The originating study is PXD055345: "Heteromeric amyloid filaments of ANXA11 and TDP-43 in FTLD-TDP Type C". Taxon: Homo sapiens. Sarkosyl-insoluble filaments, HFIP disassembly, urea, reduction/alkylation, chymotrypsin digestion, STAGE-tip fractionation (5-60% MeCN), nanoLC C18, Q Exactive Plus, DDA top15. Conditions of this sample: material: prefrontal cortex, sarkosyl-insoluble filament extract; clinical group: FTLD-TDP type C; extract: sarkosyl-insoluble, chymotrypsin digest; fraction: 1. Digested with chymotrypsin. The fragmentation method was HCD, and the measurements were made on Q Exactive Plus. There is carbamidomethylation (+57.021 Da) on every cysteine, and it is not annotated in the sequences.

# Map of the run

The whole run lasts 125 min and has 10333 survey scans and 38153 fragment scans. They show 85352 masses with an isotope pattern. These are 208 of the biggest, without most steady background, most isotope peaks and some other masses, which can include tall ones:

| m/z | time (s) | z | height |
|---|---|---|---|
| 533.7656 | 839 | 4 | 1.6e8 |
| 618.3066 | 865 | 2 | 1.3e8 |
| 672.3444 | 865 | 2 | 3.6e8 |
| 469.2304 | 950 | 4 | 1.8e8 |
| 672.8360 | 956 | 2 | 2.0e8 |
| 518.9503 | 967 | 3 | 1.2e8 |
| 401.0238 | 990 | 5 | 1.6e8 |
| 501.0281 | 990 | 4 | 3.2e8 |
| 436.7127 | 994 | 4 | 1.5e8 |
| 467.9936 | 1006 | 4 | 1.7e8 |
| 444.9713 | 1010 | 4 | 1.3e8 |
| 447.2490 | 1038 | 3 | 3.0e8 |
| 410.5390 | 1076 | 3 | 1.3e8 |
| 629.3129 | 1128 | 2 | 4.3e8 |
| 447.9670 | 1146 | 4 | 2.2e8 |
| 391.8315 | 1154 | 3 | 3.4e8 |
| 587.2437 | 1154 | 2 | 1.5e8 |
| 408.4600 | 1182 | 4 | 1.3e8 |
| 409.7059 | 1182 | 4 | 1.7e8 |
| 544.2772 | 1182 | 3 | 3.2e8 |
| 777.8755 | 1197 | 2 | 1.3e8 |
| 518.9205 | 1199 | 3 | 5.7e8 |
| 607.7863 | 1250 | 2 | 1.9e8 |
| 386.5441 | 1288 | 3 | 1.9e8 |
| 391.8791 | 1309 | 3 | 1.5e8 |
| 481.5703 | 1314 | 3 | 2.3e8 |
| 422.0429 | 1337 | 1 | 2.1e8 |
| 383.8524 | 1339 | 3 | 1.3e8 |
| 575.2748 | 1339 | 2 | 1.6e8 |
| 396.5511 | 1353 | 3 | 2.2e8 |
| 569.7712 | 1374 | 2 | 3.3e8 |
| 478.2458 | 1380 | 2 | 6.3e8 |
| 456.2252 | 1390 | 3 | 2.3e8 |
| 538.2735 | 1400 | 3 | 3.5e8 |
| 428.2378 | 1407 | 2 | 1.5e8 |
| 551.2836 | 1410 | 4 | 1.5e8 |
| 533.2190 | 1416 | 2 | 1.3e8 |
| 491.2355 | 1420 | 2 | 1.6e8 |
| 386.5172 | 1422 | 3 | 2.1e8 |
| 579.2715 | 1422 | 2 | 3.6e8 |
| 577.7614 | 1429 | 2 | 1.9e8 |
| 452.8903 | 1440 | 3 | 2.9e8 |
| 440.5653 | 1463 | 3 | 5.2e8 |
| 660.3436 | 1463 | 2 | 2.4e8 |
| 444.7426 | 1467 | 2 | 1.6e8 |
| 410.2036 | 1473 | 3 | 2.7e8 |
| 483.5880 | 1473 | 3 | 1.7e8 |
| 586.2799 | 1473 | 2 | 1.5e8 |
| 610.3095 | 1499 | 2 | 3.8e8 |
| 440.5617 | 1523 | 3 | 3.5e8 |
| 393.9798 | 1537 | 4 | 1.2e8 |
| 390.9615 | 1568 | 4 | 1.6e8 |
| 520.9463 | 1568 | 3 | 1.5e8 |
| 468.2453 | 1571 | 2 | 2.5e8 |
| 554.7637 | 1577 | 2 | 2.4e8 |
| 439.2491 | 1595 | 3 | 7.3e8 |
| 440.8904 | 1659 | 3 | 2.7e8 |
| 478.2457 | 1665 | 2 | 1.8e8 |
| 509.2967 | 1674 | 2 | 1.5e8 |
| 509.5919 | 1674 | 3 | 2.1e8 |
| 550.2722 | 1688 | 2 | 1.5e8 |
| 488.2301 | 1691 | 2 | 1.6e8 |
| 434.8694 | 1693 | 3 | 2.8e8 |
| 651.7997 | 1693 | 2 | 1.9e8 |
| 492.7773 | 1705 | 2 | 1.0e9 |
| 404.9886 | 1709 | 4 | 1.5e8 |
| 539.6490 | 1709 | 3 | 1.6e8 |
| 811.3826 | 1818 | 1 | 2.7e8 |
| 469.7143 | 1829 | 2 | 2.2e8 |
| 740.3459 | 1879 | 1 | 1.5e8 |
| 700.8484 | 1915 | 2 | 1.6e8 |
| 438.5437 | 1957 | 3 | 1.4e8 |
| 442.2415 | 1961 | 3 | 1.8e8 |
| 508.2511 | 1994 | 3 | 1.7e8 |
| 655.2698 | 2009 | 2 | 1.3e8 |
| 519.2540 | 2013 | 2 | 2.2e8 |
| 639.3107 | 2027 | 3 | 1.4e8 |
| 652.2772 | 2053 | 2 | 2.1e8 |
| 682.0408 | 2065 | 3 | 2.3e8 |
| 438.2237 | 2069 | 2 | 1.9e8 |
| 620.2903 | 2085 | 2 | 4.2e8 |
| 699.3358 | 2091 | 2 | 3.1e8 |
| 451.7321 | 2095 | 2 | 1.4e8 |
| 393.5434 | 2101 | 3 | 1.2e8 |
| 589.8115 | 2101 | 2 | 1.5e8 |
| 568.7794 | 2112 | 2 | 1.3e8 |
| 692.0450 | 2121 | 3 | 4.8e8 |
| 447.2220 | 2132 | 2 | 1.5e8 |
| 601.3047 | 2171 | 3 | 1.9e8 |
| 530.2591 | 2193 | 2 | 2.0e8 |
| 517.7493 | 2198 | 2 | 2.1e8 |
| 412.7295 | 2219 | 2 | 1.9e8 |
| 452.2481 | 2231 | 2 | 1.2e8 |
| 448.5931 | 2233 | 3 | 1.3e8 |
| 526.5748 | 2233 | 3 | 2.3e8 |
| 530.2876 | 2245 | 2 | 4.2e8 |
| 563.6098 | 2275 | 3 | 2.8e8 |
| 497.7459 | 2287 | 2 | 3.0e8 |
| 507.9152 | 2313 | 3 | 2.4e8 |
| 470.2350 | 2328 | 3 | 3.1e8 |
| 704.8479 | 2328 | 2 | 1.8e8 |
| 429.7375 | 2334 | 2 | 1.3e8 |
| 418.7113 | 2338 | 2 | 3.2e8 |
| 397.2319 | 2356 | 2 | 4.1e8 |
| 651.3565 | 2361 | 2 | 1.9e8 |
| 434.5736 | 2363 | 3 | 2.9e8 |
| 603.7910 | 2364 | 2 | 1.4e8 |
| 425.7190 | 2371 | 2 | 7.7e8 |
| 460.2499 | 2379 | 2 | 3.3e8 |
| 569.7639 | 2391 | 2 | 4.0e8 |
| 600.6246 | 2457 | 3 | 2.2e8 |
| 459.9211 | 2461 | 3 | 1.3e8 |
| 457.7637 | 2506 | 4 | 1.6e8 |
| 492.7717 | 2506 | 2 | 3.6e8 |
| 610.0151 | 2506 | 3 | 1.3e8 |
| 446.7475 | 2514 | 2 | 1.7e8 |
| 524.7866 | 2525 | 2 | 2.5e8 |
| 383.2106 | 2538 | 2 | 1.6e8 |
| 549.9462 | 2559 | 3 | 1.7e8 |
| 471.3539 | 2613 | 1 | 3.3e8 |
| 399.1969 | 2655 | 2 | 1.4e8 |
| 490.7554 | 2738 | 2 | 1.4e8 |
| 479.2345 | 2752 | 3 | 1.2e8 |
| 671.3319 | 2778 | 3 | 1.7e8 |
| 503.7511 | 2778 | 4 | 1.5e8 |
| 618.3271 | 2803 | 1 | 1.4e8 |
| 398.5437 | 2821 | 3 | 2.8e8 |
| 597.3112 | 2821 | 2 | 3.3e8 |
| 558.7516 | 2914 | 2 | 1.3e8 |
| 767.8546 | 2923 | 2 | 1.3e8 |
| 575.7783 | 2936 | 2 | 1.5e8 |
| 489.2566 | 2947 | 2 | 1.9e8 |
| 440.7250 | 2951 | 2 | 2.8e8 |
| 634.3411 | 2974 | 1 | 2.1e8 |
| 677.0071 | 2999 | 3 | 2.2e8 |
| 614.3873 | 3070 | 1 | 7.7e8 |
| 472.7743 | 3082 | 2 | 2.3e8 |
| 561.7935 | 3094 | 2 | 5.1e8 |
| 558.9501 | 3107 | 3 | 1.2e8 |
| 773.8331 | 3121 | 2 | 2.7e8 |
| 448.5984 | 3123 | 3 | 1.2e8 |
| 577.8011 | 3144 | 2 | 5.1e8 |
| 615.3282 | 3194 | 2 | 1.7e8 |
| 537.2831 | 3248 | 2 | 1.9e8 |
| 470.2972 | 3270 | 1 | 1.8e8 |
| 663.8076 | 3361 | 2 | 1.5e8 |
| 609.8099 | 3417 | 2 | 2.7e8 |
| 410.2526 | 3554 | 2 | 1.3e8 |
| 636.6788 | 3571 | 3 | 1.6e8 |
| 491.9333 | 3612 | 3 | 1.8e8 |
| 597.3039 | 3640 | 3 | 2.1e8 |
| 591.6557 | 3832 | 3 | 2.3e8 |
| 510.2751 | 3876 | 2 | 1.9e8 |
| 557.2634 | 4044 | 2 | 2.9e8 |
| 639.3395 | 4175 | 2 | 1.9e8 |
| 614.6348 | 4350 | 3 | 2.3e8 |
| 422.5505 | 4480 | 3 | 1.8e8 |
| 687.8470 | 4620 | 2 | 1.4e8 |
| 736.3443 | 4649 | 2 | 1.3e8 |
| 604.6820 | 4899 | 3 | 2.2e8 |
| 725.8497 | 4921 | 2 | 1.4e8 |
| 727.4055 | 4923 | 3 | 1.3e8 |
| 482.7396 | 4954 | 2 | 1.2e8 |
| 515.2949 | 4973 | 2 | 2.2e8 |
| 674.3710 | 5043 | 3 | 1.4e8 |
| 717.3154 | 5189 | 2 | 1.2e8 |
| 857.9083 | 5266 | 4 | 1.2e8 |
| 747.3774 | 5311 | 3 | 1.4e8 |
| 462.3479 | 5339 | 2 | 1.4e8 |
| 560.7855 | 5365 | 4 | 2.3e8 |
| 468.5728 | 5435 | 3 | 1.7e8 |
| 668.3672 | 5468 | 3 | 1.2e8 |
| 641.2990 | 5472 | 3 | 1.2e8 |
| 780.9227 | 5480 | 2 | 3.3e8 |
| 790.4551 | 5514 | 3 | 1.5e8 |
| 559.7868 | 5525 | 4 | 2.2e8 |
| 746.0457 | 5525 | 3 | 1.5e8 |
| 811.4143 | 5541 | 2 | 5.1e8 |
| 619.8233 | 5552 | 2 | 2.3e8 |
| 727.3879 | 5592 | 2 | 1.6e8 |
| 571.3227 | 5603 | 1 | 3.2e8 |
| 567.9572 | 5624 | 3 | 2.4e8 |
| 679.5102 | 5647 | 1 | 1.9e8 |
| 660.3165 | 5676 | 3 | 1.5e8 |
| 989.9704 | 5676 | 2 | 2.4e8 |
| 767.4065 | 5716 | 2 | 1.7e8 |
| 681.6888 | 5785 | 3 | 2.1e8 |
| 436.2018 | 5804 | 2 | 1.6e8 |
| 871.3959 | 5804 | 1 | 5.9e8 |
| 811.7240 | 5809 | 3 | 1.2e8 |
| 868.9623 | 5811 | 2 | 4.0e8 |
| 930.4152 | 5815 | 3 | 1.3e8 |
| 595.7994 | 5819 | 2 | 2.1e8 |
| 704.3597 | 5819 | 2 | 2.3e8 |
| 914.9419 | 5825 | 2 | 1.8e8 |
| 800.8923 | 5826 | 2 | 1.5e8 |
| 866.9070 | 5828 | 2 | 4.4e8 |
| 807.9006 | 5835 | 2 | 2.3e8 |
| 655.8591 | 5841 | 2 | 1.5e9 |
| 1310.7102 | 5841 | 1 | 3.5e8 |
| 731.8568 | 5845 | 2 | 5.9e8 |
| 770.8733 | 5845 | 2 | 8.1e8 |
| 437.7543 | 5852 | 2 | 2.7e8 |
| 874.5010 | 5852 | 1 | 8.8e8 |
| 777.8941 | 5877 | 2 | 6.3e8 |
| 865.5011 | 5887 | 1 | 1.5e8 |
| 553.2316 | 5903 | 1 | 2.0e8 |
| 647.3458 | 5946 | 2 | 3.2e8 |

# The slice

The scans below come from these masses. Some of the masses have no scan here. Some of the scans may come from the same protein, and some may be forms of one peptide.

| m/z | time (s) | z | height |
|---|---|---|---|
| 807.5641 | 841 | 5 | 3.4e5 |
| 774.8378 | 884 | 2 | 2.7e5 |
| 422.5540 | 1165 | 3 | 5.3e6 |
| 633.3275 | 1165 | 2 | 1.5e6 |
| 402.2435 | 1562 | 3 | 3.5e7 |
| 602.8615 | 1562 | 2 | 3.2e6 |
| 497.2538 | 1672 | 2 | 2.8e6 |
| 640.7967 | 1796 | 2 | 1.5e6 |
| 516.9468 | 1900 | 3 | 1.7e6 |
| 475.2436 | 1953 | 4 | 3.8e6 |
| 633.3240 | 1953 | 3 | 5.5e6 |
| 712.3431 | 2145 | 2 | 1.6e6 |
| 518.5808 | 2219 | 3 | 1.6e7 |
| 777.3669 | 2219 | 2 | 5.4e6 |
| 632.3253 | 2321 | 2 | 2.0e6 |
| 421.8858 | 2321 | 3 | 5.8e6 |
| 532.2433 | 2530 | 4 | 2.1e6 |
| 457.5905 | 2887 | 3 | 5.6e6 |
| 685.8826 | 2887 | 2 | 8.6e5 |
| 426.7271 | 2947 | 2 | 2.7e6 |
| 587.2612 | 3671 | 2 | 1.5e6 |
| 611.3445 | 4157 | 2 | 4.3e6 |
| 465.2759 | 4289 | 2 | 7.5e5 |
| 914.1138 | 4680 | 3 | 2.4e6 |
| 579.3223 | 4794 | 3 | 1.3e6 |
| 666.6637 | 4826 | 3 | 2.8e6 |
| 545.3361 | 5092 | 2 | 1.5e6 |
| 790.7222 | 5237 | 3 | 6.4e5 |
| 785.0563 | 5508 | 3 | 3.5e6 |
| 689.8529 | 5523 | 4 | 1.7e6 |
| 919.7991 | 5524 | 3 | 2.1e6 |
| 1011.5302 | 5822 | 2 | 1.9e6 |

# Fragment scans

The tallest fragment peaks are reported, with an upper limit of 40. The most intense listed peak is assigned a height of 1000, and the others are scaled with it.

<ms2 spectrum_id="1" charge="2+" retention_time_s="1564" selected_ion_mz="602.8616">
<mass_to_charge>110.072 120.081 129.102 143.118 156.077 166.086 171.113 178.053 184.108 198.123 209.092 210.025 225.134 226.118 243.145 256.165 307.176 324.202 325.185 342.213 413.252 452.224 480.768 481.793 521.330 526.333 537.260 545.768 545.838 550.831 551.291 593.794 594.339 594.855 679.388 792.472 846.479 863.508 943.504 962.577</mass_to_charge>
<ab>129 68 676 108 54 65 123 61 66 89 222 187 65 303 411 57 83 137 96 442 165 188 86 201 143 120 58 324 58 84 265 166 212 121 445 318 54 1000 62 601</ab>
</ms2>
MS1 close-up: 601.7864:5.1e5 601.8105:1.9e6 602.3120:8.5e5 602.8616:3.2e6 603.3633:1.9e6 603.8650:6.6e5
Rank 1: NKVAIKVGGRY (very strong, 99%)
From: Fascin (FSCN1, Q16658)
Peak assignments: 143.12 [internal VA-CO]; 171.11 [internal VA]; 225.13 [b2-H2O]; 226.12 [b2-NH3]; 243.15 [b2]; 324.20 [b3-H2O]; 325.19 [b3-NH3]; 342.21 [b3]; 413.25 [b4]; 452.22 [y4]; 481.79 [y9 2+]; 526.33 [b5]; 545.84 [y10 2+]; 551.29 [y5]; 679.39 [y6]; 792.47 [y7]; 846.48 [y8-NH3]; 863.51 [y8]; 962.58 [y9]

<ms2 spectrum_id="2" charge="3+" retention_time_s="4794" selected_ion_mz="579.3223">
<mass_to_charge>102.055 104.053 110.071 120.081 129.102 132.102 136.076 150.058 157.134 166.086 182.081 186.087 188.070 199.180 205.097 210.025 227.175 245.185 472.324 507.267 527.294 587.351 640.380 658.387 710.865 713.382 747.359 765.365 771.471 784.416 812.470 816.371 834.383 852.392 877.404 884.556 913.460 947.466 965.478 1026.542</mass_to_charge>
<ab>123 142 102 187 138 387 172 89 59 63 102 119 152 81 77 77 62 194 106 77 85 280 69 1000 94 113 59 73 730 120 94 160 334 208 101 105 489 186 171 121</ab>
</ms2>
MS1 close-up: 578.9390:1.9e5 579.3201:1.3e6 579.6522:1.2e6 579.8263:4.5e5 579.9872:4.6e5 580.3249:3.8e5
Rank 1: ANIAHGNSSIIADRIAL (strong, 90%)
From: C-1-tetrahydrofolate synthase, cytoplasmic (MTHFD1, P11586)
Peak assignments: 110.07 [imm(H)]; 132.10 [y1]; 186.09 [b2]; 199.18 [internal II-CO]; 227.18 [internal II]; 472.32 [y4]; 507.27 [b5]; 587.35 [y5]; 640.38 [y6-H2O]; 658.39 [y6]; 710.87 [b14 2+]; 747.36 [b8-H2O]; 765.37 [b8]; 771.47 [y7]; 834.38 [b9-H2O]; 852.39 [b9]; 884.56 [y8]; 947.47 [b10-H2O]; 965.48 [b10]

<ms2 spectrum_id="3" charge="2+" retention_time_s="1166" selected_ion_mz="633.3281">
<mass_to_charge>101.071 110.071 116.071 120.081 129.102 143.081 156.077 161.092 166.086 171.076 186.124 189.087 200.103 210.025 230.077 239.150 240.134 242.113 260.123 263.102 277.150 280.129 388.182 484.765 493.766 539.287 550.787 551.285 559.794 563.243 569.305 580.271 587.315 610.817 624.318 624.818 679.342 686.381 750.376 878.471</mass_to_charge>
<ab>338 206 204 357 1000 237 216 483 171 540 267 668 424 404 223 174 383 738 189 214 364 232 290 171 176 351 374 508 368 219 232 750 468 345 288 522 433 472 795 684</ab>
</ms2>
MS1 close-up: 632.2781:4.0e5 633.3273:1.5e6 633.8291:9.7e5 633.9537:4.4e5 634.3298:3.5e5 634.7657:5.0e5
Rank 1: STAQKAVGKDNF (very strong, 99%)
From: Dihydropyrimidinase-related protein 1 (CRMP1, Q14194)
Peak assignments: 101.07 [imm(Q)]; 120.08 [imm(F)]; 161.09 [a2]; 166.09 [y1]; 171.08 [b2-H2O]; 186.12 [internal GK]; 189.09 [b2]; 200.10 [internal AQ]; 230.08 [internal DN]; 242.11 [b3-H2O]; 260.12 [b3]; 263.10 [y2-NH3]; 280.13 [y2]; 388.18 [b4]; 484.77 [b10-H2O 2+]; 493.77 [b10 2+]; 539.29 [y10 2+]; 550.79 [b11 2+]; 551.29 [b11 2+ isotope]; 563.24 [y5-NH3]; 569.31 [b6-H2O]; 580.27 [y5]; 587.32 [b6]; 624.32 [p-H2O 2+]; 624.82 [p-NH3 2+]; 679.34 [y6]; 686.38 [b7]; 750.38 [y7]; 878.47 [y8]

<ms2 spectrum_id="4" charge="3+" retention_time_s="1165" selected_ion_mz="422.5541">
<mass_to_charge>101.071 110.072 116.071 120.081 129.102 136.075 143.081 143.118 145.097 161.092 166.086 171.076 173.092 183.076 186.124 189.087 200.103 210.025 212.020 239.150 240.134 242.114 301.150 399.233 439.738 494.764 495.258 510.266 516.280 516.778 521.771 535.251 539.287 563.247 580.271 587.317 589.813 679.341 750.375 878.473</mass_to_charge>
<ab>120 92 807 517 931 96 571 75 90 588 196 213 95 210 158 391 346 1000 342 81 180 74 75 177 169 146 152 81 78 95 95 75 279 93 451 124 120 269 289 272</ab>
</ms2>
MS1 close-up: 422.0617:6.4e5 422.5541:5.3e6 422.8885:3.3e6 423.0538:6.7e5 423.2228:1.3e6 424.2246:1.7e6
The same neutral mass as scan 3, in a different charge state and at about the same time. Recurring here: that scan's b2, b6, y1, y5, y6, y7, y8 and y10 2+.
Rank 1: STAQKAVGKDNF (very strong, 99%)
From: Dihydropyrimidinase-related protein 1 (CRMP1, Q14194)
Peak assignments: 101.07 [imm(Q)]; 120.08 [imm(F)]; 145.10 [internal TA-CO]; 161.09 [a2]; 166.09 [y1]; 171.08 [b2-H2O]; 173.09 [internal TA]; 186.12 [internal GK]; 189.09 [b2]; 200.10 [internal AQ]; 242.11 [b3-H2O]; 301.15 [internal TAQ]; 399.23 [internal AQKA]; 439.74 [y8 2+]; 494.76 [y9-H2O 2+]; 495.26 [y9-NH3 2+]; 516.28 [b5]; 539.29 [y10 2+]; 563.25 [y5-NH3]; 580.27 [y5]; 587.32 [b6]; 589.81 [y11 2+]; 679.34 [y6]; 750.38 [y7]; 878.47 [y8]

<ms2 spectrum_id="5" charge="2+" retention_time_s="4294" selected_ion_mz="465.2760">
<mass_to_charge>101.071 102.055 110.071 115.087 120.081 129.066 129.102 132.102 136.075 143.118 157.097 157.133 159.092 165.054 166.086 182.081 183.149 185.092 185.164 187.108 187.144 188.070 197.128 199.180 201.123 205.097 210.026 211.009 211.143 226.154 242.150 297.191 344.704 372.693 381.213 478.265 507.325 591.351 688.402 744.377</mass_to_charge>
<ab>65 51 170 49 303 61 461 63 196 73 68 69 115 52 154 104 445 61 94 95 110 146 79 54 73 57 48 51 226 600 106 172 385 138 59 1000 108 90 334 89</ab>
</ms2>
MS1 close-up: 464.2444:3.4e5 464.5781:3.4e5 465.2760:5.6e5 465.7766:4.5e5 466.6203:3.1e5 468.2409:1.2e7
Rank 1: AGLPLPKAY (very strong, 99%)
From: C-1-tetrahydrofolate synthase, cytoplasmic (MTHFD1, P11586)
Peak assignments: 101.07 [a2]; 129.07 [b2]; 136.08 [imm(Y)]; 182.08 [y1]; 242.15 [b3]; 297.19 [internal PKA]; 344.70 [y6 2+]; 381.21 [y3]; 478.27 [y4]; 507.33 [internal PLPKA]; 591.35 [y5]; 688.40 [y6]

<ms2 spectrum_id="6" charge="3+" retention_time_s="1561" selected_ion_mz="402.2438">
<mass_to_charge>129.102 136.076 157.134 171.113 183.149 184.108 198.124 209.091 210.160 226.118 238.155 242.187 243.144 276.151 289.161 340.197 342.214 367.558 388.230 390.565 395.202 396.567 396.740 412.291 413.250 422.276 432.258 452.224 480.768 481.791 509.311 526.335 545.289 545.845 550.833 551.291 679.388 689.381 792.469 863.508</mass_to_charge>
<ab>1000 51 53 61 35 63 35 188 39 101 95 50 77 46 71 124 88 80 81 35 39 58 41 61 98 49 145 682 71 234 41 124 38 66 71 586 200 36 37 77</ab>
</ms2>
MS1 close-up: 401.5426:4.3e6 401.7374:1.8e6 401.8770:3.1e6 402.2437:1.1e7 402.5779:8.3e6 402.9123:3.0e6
Same neutral mass as scan 1, at another charge and at about the same time. The peaks in common include scan 1's b5, y4, y5, y6, y7, y8, y9 2+ and y10 2+.
Rank 1: NKVAIKVGGRY (very strong, 99%)
From: Fascin (FSCN1, Q16658)
Peak assignments: 136.08 [imm(Y)]; 171.11 [internal VA]; 198.12 [b4-H2O 2+]; 226.12 [b2-NH3]; 242.19 [internal IK]; 243.14 [b2]; 276.15 [y5 2+]; 340.20 [y6 2+]; 342.21 [b3]; 388.23 [y7-NH3 2+]; 395.20 [y3]; 396.57 [p-NH3 3+]; 396.74 [y7 2+]; 412.29 [internal KVAI]; 413.25 [b4]; 432.26 [y8 2+]; 452.22 [y4]; 481.79 [y9 2+]; 509.31 [b5-NH3]; 526.34 [b5]; 545.85 [y10 2+]; 551.29 [y5]; 679.39 [y6]; 792.47 [y7]; 863.51 [y8]

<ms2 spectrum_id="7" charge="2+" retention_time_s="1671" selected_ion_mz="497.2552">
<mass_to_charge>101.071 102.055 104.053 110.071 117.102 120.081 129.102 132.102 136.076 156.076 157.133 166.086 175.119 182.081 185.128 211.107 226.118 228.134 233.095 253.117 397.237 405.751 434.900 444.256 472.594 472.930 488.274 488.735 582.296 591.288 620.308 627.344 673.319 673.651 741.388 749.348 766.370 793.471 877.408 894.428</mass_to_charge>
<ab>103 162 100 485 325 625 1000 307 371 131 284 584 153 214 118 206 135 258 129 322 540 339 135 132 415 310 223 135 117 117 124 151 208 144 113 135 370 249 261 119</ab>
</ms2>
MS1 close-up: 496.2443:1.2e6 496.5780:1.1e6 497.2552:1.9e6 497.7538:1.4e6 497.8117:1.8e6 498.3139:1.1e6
Rank 1: VQDKGVNSF (very strong, 99%)
From: Dihydropyrimidinase-related protein 1 (CRMP1, Q14194) (or a close relative)
Peak assignments: 101.07 [imm(Q)]; 120.08 [imm(F)]; 166.09 [y1]; 211.11 [b2-NH3]; 228.13 [b2]; 253.12 [y2]; 488.74 [p-NH3 2+]; 627.34 [b6]; 741.39 [b7]; 749.35 [y7-NH3]; 766.37 [y7]; 877.41 [y8-NH3]; 894.43 [y8]

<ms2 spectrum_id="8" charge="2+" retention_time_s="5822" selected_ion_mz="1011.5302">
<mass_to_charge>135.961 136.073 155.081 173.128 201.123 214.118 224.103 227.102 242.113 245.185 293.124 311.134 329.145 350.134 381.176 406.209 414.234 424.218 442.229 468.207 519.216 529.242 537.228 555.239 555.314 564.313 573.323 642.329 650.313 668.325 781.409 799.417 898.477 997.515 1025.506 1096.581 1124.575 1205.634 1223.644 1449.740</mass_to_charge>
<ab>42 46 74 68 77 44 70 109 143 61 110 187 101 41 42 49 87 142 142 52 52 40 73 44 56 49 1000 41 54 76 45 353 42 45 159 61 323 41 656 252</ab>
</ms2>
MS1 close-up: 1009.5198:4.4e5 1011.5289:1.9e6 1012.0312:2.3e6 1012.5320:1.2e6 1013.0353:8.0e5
Rank 1: VGGTTMIIDHVVPEPGSSLL (strong, 90%)
From: Dihydropyrimidinase-related protein 1 (CRMP1, Q14194)
Peak assignments: 155.08 [internal PG]; 173.13 [internal SL-CO]; 201.12 [internal SL]; 214.12 [b3]; 224.10 [internal PGS-H2O]; 227.10 [internal PE]; 242.11 [internal PGS]; 245.19 [y2]; 329.15 [internal PGSS]; 381.18 [internal PEPG]; 442.23 [internal PGSSL]; 468.21 [internal PEPGS]; 529.24 [b6-H2O]; 555.24 [internal PEPGSS]; 555.31 [y6-H2O]; 573.32 [y6]; 642.33 [b7-H2O]; 781.41 [y8-H2O]; 799.42 [y8]; 997.52 [a10]; 1025.51 [b10]; 1096.58 [a11]; 1124.58 [b11]; 1205.63 [b12-H2O]; 1223.64 [b12]; 1449.74 [b14]

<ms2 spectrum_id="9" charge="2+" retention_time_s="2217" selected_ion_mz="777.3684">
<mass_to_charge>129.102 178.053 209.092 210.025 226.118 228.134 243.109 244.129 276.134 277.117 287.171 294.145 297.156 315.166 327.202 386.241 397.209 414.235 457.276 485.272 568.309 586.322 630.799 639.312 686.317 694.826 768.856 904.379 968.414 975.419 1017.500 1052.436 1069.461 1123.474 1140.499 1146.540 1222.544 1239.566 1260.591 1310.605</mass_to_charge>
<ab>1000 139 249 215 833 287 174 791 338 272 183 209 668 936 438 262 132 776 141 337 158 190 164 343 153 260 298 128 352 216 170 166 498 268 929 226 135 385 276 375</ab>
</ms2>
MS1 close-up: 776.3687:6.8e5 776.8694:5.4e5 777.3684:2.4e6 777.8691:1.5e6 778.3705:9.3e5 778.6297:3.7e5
Rank 1: DKAVATGKMDENQF (very strong, 99%)
From: Dihydropyrimidinase-related protein 1 (CRMP1, Q14194) (or a close relative)
Peak assignments: 226.12 [b2-H2O]; 243.11 [internal NQ]; 244.13 [b2]; 276.13 [y2-H2O]; 277.12 [y2-NH3]; 287.17 [a3]; 294.15 [y2]; 297.16 [b3-H2O]; 315.17 [b3]; 386.24 [a4]; 397.21 [b4-NH3]; 414.24 [b4]; 457.28 [a5]; 485.27 [b5]; 568.31 [b6-H2O]; 586.32 [b6]; 630.80 [b12 2+]; 686.32 [b13-NH3 2+]; 694.83 [b13 2+]; 768.86 [p-NH3 2+]; 968.41 [y8]; 1017.50 [b10]; 1052.44 [y9-NH3]; 1069.46 [y9]; 1123.47 [y10-NH3]; 1140.50 [y10]; 1146.54 [b11]; 1222.54 [y11-NH3]; 1239.57 [y11]; 1260.59 [b12]; 1310.61 [y12]

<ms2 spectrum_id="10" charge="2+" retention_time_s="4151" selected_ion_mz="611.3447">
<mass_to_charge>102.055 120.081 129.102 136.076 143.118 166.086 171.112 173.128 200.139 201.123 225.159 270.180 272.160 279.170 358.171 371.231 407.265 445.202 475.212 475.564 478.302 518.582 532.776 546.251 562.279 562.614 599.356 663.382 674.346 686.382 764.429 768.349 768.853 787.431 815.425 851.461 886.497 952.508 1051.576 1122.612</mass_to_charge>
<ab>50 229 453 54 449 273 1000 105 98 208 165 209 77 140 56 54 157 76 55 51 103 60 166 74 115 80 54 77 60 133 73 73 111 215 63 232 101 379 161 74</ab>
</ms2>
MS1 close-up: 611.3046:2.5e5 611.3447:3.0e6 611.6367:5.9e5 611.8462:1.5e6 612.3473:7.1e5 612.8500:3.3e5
Rank 1: VAVTSTNAAKIF (very strong, 99%)
From: Dihydropyrimidinase-related protein 1 (CRMP1, Q14194) (or a close relative)
Peak assignments: 120.08 [imm(F)]; 143.12 [a2]; 166.09 [y1]; 171.11 [b2]; 173.13 [internal VT-CO]; 200.14 [internal AK]; 201.12 [internal VT]; 270.18 [b3]; 272.16 [internal AVT]; 279.17 [y2]; 358.17 [internal TNAA]; 371.23 [b4]; 407.27 [y3]; 478.30 [y4]; 663.38 [y6]; 764.43 [y7]; 787.43 [a9]; 815.43 [b9]; 851.46 [y8]; 952.51 [y9]; 1051.58 [y10]; 1122.61 [y11]

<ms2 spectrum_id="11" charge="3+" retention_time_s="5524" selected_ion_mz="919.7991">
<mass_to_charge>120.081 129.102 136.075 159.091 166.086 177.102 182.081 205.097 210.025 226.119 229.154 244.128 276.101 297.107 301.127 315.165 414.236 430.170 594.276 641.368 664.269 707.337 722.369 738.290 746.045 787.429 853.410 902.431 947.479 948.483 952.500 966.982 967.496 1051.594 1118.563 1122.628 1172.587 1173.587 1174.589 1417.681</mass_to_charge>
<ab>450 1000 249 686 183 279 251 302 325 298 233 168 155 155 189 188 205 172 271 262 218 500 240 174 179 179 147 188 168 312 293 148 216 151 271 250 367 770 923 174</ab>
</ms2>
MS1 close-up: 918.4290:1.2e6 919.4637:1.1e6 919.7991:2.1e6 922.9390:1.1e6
Rank 1: DKAVATGKMDENQFVAVTSTNAAKIF as its M+1 isotope (moderate, 70%); DKAVATGKMDEN(deam)QFVAVTSTNAAKIF (very weak, 15%); none of these (very weak, 15%)
From: Dihydropyrimidinase-related protein 1 (CRMP1, Q14194) (or a close relative)
Peak assignments under the best match: 120.08 [imm(F)]; 166.09 [y1]; 226.12 [b2-H2O]; 244.13 [b2]; 315.17 [b3]; 414.24 [b4]; 853.41 [b16 2+]; 952.50 [y9]; 1051.59 [y10]; 1122.63 [y11]

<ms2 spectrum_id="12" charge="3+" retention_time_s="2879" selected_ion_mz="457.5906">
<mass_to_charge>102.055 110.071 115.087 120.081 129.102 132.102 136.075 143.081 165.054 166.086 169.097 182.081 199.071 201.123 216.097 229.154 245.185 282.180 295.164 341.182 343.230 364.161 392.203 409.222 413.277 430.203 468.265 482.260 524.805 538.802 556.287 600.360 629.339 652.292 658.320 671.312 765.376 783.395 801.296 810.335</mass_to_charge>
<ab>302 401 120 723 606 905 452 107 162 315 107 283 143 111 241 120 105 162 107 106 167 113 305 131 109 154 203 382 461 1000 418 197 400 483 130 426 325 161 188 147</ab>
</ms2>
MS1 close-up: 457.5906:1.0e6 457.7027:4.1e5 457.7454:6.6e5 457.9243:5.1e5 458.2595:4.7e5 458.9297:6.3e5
Rank 1: IPRKAFPEHLY (strong, 90%)
From: Dihydropyrimidinase-related protein 1 (CRMP1, Q14194)
Peak assignments: 102.06 [imm(E)]; 110.07 [imm(H)]; 120.08 [imm(F)]; 136.08 [imm(Y)]; 182.08 [y1]; 295.16 [y2]; 364.16 [internal PEH]; 538.80 [b9 2+]; 600.36 [internal PRKAF]; 629.34 [y10 2+]; 658.32 [y5]

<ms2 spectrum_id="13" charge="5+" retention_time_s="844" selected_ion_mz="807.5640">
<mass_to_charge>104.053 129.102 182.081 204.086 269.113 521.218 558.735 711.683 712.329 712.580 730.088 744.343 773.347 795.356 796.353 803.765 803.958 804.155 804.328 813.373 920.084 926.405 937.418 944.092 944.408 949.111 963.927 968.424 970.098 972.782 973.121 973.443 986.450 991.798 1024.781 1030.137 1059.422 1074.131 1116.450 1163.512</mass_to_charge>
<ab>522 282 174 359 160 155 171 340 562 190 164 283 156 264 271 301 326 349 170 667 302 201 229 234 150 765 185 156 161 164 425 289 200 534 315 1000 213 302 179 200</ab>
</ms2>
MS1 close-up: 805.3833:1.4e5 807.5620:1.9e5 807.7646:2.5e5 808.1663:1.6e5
Rank 1: KGQGPDETMDGASGENEHKKTEEGNNKPQKHESTSSY as its M+2 isotope (moderate, 80%); none of these (very weak, 20%)
From: Inositol 1,4,5-trisphosphate-gated calcium channel ITPR1 (ITPR1, Q14643), if the peptide is right
Peak assignments: 104.05 [imm(M)]; 182.08 [y1]; 269.11 [y2]; 521.22 [b10-H2O 2+]; 558.74 [b11 2+]; 712.33 [b7]; 795.36 [b8-H2O]; 796.35 [b8-NH3]; 803.77 [p-NH3 5+]; 813.37 [b8]; 920.08 [y24 3+]; 926.41 [b9-H2O]; 944.41 [b9]; 949.11 [y25 3+]; 968.42 [y17 2+]; 972.78 [y26 3+]; 973.12 [y26 3+ isotope]; 991.80 [y27 3+]; 1030.14 [y28 3+]; 1059.42 [b10]; 1116.45 [b11]; 1163.51 [y10]

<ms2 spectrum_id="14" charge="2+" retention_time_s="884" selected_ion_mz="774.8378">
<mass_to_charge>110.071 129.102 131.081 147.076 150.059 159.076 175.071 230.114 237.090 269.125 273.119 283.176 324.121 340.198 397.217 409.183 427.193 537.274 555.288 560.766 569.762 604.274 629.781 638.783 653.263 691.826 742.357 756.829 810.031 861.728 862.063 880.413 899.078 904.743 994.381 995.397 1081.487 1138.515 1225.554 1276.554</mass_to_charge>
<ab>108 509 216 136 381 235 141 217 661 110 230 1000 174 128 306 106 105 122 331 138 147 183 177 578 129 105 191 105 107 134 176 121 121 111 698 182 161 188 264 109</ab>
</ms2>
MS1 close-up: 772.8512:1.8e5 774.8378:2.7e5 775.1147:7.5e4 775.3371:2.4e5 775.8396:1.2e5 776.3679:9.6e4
Rank 1: SAGGPGKPGGGGGGSGSSSM (very strong, 99%)
From: Inositol 1,4,5-trisphosphate-gated calcium channel ITPR1 (ITPR1, Q14643)
Peak assignments: 131.08 [a2]; 147.08 [internal SS-CO]; 150.06 [y1]; 159.08 [b2]; 175.07 [internal SS]; 237.09 [y2]; 269.13 [internal GGPG]; 273.12 [b4]; 283.18 [internal PGK]; 324.12 [y3]; 340.20 [internal GPGK]; 409.18 [b6-H2O]; 427.19 [b6]; 537.27 [b7-H2O]; 555.29 [b7]; 560.77 [b16-H2O 2+]; 569.76 [b16 2+]; 604.27 [b17-H2O 2+]; 629.78 [y16-H2O 2+]; 638.78 [y16 2+]; 880.41 [b12]; 994.38 [y13]; 1081.49 [b15]; 1138.52 [b16]; 1225.55 [b17]; 1276.55 [y16]

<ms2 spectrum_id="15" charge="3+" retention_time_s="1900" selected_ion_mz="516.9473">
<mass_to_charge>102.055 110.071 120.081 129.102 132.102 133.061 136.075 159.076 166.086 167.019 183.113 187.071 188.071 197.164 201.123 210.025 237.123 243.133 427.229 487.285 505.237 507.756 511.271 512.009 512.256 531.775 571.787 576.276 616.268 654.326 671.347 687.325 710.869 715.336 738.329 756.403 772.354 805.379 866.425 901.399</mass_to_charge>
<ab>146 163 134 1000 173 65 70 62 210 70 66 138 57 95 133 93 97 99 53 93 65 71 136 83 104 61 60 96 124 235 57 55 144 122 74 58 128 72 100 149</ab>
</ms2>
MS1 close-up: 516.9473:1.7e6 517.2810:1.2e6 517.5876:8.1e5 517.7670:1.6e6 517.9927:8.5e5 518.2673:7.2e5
Rank 1: KIGTSPVKEDKEAF (very strong, 99%)
From: Inositol 1,4,5-trisphosphate-gated calcium channel ITPR1 (ITPR1, Q14643)
Peak assignments: 102.06 [imm(E)]; 120.08 [imm(F)]; 166.09 [y1]; 237.12 [y2]; 487.29 [b5]; 511.27 [p-NH3 3+]; 531.78 [y9 2+]; 654.33 [y12 2+]; 710.87 [y13 2+]; 738.33 [y6]; 866.43 [y7]

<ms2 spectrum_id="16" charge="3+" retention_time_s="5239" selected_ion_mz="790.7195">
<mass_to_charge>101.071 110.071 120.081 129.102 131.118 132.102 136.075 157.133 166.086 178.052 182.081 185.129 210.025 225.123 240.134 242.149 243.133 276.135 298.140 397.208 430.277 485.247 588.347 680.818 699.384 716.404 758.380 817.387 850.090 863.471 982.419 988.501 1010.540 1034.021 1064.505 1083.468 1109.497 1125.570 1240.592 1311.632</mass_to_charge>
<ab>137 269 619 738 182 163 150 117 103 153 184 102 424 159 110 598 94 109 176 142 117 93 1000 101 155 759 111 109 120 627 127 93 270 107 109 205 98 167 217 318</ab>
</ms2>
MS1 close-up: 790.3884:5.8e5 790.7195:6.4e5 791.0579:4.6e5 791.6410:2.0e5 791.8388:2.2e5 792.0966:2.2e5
Rank 1: LQKPSQGM(ox)TAADDFFQGTRAAL as its M+1 isotope (moderate, 75%); LQKPSQ(deam)GM(ox)TAADDFFQGTRAAL (very weak, 15%); none of these (very weak, 10%)
From: Dihydropyrimidinase-related protein 1 (CRMP1, Q14194)
Peak assignments under the best match: 101.07 [imm(Q)]; 120.08 [imm(F)]; 132.10 [y1]; 185.13 [y2-H2O]; 225.12 [b2-NH3]; 242.15 [b2]; 276.14 [internal FQ]; 430.28 [y4]; 485.25 [b9-H2O 2+]; 588.35 [y6]; 699.38 [y7-NH3]; 716.40 [y7]; 863.47 [y8]; 1010.54 [y9]; 1064.51 [y20 2+]; 1125.57 [y10]; 1240.59 [y11]; 1311.63 [y12]

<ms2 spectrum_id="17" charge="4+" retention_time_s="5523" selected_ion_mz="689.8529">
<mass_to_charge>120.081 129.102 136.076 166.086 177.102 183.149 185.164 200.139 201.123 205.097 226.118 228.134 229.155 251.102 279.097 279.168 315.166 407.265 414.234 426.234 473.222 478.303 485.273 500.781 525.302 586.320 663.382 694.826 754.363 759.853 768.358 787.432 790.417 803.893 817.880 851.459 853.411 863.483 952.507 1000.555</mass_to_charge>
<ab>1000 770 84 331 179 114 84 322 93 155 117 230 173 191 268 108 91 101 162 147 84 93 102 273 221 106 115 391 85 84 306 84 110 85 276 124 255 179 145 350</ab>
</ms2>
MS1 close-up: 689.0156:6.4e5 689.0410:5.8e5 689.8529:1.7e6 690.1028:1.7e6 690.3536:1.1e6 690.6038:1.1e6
Against scan 9, the neutral mass is about 1202.66 Da heavier. Recurring here: scan 9's b3, b4, b5, b6 and b13 2+.
Rank 1: DKAVATGKMDENQFVAVTSTNAAKIF (very strong, 99%)
From: Dihydropyrimidinase-related protein 1 (CRMP1, Q14194) (or a close relative)
Peak assignments: 120.08 [imm(F)]; 166.09 [y1]; 200.14 [internal KA]; 201.12 [internal VT]; 226.12 [b2-H2O]; 279.17 [y2]; 315.17 [b3]; 407.27 [y3]; 414.23 [b4]; 426.23 [y8 2+]; 478.30 [y4]; 485.27 [b5]; 586.32 [b6]; 663.38 [y6]; 694.83 [b13 2+]; 759.85 [b14-NH3 2+]; 768.36 [b14 2+]; 851.46 [y8]; 853.41 [b16 2+]; 952.51 [y9]

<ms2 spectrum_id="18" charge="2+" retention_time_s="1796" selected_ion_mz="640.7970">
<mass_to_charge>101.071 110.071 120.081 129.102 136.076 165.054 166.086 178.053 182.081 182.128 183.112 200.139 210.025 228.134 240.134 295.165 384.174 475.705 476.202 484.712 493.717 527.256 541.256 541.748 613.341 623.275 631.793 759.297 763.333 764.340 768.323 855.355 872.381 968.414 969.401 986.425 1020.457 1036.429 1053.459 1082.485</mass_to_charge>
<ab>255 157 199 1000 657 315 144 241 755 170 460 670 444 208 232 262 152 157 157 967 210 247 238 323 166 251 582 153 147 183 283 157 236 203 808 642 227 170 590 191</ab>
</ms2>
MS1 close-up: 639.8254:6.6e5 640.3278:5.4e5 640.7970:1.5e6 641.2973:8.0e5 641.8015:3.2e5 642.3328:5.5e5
Rank 1: QVGNRDDSNLY (strong, 90%)
From: C-1-tetrahydrofolate synthase, cytoplasmic (MTHFD1, P11586)
Peak assignments: 101.07 [a1]; 136.08 [imm(Y)]; 182.08 [y1]; 200.14 [a2]; 228.13 [b2]; 295.17 [y2]; 384.17 [b7-H2O 2+]; 484.71 [b9-H2O 2+]; 493.72 [b9 2+]; 541.26 [b10-H2O 2+]; 541.75 [b10-NH3 2+]; 631.79 [p-H2O 2+]; 768.32 [b7-NH3]; 855.36 [b8-NH3]; 872.38 [b8]; 968.41 [b9-H2O]; 969.40 [b9-NH3]; 986.43 [b9]; 1036.43 [y9-NH3]; 1053.46 [y9]; 1082.49 [b10-NH3]

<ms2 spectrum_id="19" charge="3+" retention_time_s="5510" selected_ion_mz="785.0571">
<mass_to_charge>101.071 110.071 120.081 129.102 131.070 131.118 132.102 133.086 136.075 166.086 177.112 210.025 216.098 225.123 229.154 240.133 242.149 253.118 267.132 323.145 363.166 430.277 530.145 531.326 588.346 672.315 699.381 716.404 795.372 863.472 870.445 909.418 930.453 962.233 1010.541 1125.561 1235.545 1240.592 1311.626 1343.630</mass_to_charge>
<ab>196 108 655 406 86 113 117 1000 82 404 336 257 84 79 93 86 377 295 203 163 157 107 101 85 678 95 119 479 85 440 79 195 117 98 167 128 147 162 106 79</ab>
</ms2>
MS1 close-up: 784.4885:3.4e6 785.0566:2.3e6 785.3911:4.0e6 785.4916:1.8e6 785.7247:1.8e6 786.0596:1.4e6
Rank 1: LQKPSQGMTAADDFFQGTRAAL (very strong, 99%)
From: Dihydropyrimidinase-related protein 1 (CRMP1, Q14194)
Peak assignments: 101.07 [imm(Q)]; 120.08 [imm(F)]; 132.10 [y1]; 177.11 [b3-NH3 2+]; 216.10 [internal SQ]; 225.12 [b2-NH3]; 242.15 [b2]; 430.28 [y4]; 531.33 [y5]; 588.35 [y6]; 672.32 [b13 2+]; 699.38 [y7-NH3]; 716.40 [y7]; 863.47 [y8]; 870.45 [b8]; 1010.54 [y9]; 1125.56 [y10]; 1240.59 [y11]; 1311.63 [y12]; 1343.63 [b13]

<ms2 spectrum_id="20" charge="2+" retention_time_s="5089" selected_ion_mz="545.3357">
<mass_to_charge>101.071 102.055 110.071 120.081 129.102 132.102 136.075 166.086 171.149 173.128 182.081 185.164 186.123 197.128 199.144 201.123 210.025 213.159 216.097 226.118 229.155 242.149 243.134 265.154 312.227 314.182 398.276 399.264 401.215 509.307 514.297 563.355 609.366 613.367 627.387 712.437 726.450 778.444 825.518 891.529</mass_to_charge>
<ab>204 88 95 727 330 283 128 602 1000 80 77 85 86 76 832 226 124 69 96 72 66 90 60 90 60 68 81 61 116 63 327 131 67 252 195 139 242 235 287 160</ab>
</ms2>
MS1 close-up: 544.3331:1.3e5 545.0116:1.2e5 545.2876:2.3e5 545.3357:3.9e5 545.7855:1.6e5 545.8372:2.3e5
Rank 1: VVISQGKIVF (very strong, 99%)
From: Dihydropyrimidinase-related protein 1 (CRMP1, Q14194)
Peak assignments: 101.07 [imm(Q)]; 120.08 [imm(F)]; 166.09 [y1]; 171.15 [a2]; 173.13 [internal IS-CO]; 185.16 [internal VI-CO]; 186.12 [internal GK]; 199.14 [b2]; 201.12 [internal IS]; 213.16 [internal VI]; 216.10 [internal SQ]; 265.15 [y2]; 312.23 [b3]; 314.18 [internal QGK]; 398.28 [internal GKIV]; 401.22 [internal SQGK]; 509.31 [b5-H2O]; 563.36 [y5]; 712.44 [b7]; 778.44 [y7]; 825.52 [b8]; 891.53 [y8]

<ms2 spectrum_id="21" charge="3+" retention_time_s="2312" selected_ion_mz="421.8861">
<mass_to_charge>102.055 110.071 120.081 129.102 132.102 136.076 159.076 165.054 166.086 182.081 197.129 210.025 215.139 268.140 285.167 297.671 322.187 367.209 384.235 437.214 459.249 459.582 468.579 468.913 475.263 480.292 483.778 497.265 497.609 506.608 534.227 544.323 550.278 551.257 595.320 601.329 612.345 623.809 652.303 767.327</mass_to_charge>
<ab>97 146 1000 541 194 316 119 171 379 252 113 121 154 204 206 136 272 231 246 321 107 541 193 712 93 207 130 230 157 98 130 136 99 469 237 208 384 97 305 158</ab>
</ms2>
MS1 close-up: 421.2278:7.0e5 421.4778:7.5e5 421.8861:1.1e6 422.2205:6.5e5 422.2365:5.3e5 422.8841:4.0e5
Rank 1: QRVLDTNDRF (very strong, 99%)
From: C-1-tetrahydrofolate synthase, cytoplasmic (MTHFD1, P11586) (or a close relative)
Peak assignments: 120.08 [imm(F)]; 166.09 [y1]; 268.14 [b2-NH3]; 285.17 [b2]; 297.67 [b5-H2O 2+]; 322.19 [y2]; 367.21 [b3-NH3]; 384.24 [b3]; 437.21 [y3]; 480.29 [b4-NH3]; 534.23 [y4-NH3]; 551.26 [y4]; 595.32 [b5-NH3]; 612.35 [b5]; 652.30 [y5]; 767.33 [y6]

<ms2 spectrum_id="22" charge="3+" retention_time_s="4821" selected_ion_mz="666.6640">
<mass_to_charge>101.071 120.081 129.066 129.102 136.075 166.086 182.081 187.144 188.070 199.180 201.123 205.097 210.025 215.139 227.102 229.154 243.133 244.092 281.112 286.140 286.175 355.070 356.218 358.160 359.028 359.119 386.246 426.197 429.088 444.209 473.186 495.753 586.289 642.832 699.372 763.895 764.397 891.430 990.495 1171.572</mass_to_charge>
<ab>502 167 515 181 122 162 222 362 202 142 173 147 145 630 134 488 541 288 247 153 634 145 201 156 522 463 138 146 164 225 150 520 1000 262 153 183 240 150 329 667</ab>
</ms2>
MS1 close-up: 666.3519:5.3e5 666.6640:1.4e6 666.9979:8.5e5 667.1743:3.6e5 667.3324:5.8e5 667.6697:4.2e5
Rank 1: GADDIELLPEAQHKAEVY (strong, 90%)
From: C-1-tetrahydrofolate synthase, cytoplasmic (MTHFD1, P11586)
Peak assignments: 101.07 [a2]; 129.07 [b2]; 136.08 [imm(Y)]; 182.08 [y1]; 244.09 [b3]; 356.22 [internal IEL]; 358.16 [internal DIE]; 359.12 [b4]; 426.20 [internal PEAQ]; 473.19 [internal DDIE]; 586.29 [y10 2+]; 642.83 [y11 2+]; 699.37 [y12 2+]; 763.90 [y13 2+]; 764.40 [y13 2+ isotope]; 1171.57 [y10]

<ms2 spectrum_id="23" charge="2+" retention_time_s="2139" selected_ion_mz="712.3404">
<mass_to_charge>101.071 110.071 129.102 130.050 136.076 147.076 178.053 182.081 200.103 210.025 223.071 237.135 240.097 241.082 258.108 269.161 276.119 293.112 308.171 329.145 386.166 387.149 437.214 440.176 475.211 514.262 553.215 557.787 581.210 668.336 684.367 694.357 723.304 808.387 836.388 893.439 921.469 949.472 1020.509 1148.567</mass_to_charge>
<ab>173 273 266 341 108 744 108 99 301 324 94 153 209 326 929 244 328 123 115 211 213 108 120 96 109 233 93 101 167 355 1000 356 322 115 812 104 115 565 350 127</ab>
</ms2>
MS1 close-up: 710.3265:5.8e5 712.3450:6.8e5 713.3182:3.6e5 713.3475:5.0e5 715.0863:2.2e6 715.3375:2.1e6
Rank 1: VHAENGDLIAQEQ (moderate, 70%); VHAENGDIIAQEQ (very weak, 25%)
From: Dihydropyrimidinase-related protein 1 (CRMP1, Q14194) (or a close relative)
Peak assignments under the best match: 101.07 [imm(Q)]; 110.07 [imm(H)]; 130.05 [y1-NH3]; 147.08 [y1]; 200.10 [internal AQ]; 237.14 [b2]; 258.11 [y2-H2O]; 276.12 [y2]; 308.17 [b3]; 329.15 [internal AQE]; 386.17 [y3-H2O]; 387.15 [y3-NH3]; 437.21 [b4]; 475.21 [y4]; 723.30 [b7]; 836.39 [b8]; 949.47 [b9]; 1020.51 [b10]; 1148.57 [b11]

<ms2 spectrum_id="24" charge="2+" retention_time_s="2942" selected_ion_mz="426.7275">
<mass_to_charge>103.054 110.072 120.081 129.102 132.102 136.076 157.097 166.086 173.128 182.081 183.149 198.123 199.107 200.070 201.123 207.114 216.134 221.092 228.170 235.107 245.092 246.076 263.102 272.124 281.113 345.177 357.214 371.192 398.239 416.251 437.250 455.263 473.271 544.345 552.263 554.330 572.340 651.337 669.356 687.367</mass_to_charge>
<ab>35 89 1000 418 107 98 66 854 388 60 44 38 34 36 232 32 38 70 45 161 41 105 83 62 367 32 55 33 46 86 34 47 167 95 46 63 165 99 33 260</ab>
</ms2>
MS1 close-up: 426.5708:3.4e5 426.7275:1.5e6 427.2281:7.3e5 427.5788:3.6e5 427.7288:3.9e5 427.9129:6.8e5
Rank 1: KSTVGVDF (very strong, 99%)
From: Ras-related protein Rab-7L1 (RAB29, O14966) (or a close relative)
Peak assignments: 120.08 [imm(F)]; 129.10 [internal VG-CO]; 157.10 [internal VG]; 166.09 [y1]; 173.13 [internal TV-CO]; 198.12 [b2-H2O]; 199.11 [b2-NH3]; 201.12 [internal TV]; 216.13 [b2]; 263.10 [y2-H2O]; 272.12 [internal GVD]; 281.11 [y2]; 345.18 [internal STVG]; 357.21 [internal TVGV]; 371.19 [internal VGVD]; 398.24 [b4-H2O]; 416.25 [b4]; 455.26 [b5-H2O]; 473.27 [b5]; 544.35 [a6]; 554.33 [b6-H2O]; 572.34 [b6]; 669.36 [b7-H2O]; 687.37 [b7]

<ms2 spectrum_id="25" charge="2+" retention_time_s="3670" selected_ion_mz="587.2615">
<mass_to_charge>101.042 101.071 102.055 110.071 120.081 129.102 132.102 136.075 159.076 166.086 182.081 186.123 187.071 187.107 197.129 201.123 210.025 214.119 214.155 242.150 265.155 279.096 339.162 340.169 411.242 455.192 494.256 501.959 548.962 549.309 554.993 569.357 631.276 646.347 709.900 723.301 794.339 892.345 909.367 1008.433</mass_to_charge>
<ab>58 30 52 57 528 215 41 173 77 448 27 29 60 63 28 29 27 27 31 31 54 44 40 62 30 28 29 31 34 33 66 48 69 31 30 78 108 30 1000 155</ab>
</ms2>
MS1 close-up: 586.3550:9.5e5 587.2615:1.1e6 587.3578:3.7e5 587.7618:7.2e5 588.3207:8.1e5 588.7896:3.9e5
Rank 1: DANRSSYDVF (very strong, 99%)
From: Fascin (FSCN1, Q16658)
Peak assignments: 120.08 [imm(F)]; 136.08 [imm(Y)]; 159.08 [a2]; 166.09 [y1]; 187.07 [b2]; 265.16 [y2]; 279.10 [internal YD]; 455.19 [b8 2+]; 631.28 [b6]; 794.34 [b7]; 892.35 [b8-NH3]; 909.37 [b8]; 1008.43 [b9]

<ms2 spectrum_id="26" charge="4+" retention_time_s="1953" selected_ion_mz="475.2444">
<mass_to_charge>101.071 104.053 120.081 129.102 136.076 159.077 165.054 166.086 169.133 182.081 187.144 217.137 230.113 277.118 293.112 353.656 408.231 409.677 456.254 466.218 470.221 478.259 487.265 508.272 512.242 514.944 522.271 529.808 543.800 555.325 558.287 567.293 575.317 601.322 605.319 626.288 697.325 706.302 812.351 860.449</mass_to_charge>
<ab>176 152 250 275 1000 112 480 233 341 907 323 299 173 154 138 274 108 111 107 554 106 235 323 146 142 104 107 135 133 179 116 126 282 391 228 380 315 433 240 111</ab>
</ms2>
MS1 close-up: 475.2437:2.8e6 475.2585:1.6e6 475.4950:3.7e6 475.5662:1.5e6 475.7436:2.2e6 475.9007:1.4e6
Rank 1: IGCRKVTGTLDANRSSY (very strong, 99%)
From: Fascin (FSCN1, Q16658)
Peak assignments: 136.08 [imm(Y)]; 159.08 [internal TG]; 182.08 [y1]; 408.23 [b7 2+]; 470.22 [b4-NH3]; 478.26 [b9-H2O 2+]; 487.27 [b9 2+]; 512.24 [y4]; 514.94 [b14 3+]; 601.32 [b11 2+]; 626.29 [y5]; 697.33 [y6]; 812.35 [y7]

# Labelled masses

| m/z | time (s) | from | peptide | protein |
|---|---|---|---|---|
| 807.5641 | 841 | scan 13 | KGQGPDETMDGASGENEHKKTEEGNNKPQKHESTSSY as its M+2 isotope (uncertain) | ITPR1, if the peptide is right |
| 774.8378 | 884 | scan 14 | SAGGPGKPGGGGGGSGSSSM | ITPR1 |
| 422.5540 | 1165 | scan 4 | STAQKAVGKDNF | CRMP1 |
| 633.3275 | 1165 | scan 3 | STAQKAVGKDNF | CRMP1 |
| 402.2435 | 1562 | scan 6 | NKVAIKVGGRY | FSCN1 |
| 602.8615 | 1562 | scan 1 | NKVAIKVGGRY | FSCN1 |
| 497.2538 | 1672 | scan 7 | VQDKGVNSF | CRMP1 (or a close relative) |
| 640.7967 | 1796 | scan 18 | QVGNRDDSNLY | MTHFD1 |
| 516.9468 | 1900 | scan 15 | KIGTSPVKEDKEAF | ITPR1 |
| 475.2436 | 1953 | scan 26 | IGCRKVTGTLDANRSSY | FSCN1 |
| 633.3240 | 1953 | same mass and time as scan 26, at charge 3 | IGCRKVTGTLDANRSSY | FSCN1 |
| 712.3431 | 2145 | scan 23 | VHAENGDLIAQEQ (I or L uncertain) | CRMP1 (or a close relative) |
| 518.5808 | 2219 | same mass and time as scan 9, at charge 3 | DKAVATGKMDENQF | CRMP1 (or a close relative) |
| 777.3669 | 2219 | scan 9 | DKAVATGKMDENQF | CRMP1 (or a close relative) |
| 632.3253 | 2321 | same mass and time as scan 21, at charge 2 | QRVLDTNDRF | MTHFD1 (or a close relative) |
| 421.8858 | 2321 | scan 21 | QRVLDTNDRF | MTHFD1 (or a close relative) |
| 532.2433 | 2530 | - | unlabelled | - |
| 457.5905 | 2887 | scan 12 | IPRKAFPEHLY | CRMP1 |
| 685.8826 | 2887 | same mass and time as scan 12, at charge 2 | IPRKAFPEHLY | CRMP1 |
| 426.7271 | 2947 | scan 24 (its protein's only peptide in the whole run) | KSTVGVDF | RAB29 (or a close relative) (rests on one peptide) |
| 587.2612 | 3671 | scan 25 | DANRSSYDVF | FSCN1 |
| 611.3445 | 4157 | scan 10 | VAVTSTNAAKIF | CRMP1 (or a close relative) |
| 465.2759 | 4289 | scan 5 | AGLPLPKAY | MTHFD1 |
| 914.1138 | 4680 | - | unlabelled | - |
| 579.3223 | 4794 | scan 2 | ANIAHGNSSIIADRIAL | MTHFD1 |
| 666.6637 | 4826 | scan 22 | GADDIELLPEAQHKAEVY | MTHFD1 |
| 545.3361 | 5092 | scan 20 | VVISQGKIVF | CRMP1 |
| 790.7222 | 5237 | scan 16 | LQKPSQGM(ox)TAADDFFQGTRAAL as its M+1 isotope (uncertain) | CRMP1 |
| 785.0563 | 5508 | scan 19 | LQKPSQGMTAADDFFQGTRAAL | CRMP1 |
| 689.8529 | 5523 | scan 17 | DKAVATGKMDENQFVAVTSTNAAKIF | CRMP1 (or a close relative) |
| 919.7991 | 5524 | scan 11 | DKAVATGKMDENQFVAVTSTNAAKIF as its M+1 isotope (uncertain) | CRMP1 (or a close relative) |
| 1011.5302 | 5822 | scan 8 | VGGTTMIIDHVVPEPGSSLL | CRMP1 |

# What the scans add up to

- Scans 1, 6, 25 and 26: 3 peptides of Fascin (FSCN1, Q16658). These scans cover residues 395-414 and 459-469 of its 493 residues.
- Scans 2, 5, 18, 21 and 22: 5 peptides of C-1-tetrahydrofolate synthase, cytoplasmic (MTHFD1, P11586). These scans cover residues 42-52, 531-540, 640-656, 715-723 and 835-852 of its 935 residues. 1 of the peptides could also come from a close relative.
- Scans 3, 4, 7, 8, 9, 10, 11, 12, 16, 17, 19, 20 and 23: 10 peptides of Dihydropyrimidinase-related protein 1 (CRMP1, Q14194). These scans cover residues 76-117, 156-164, 197-209, 337-348, 367-392, 445-454 and 469-479 of its 572 residues. 5 of the peptides could also come from a close relative.
- Scans 14 and 15: 2 peptides of Inositol 1,4,5-trisphosphate-gated calcium channel ITPR1 (ITPR1, Q14643). These scans cover residues 417-430 and 1774-1793 of its 2758 residues. Scan 13 may belong here too.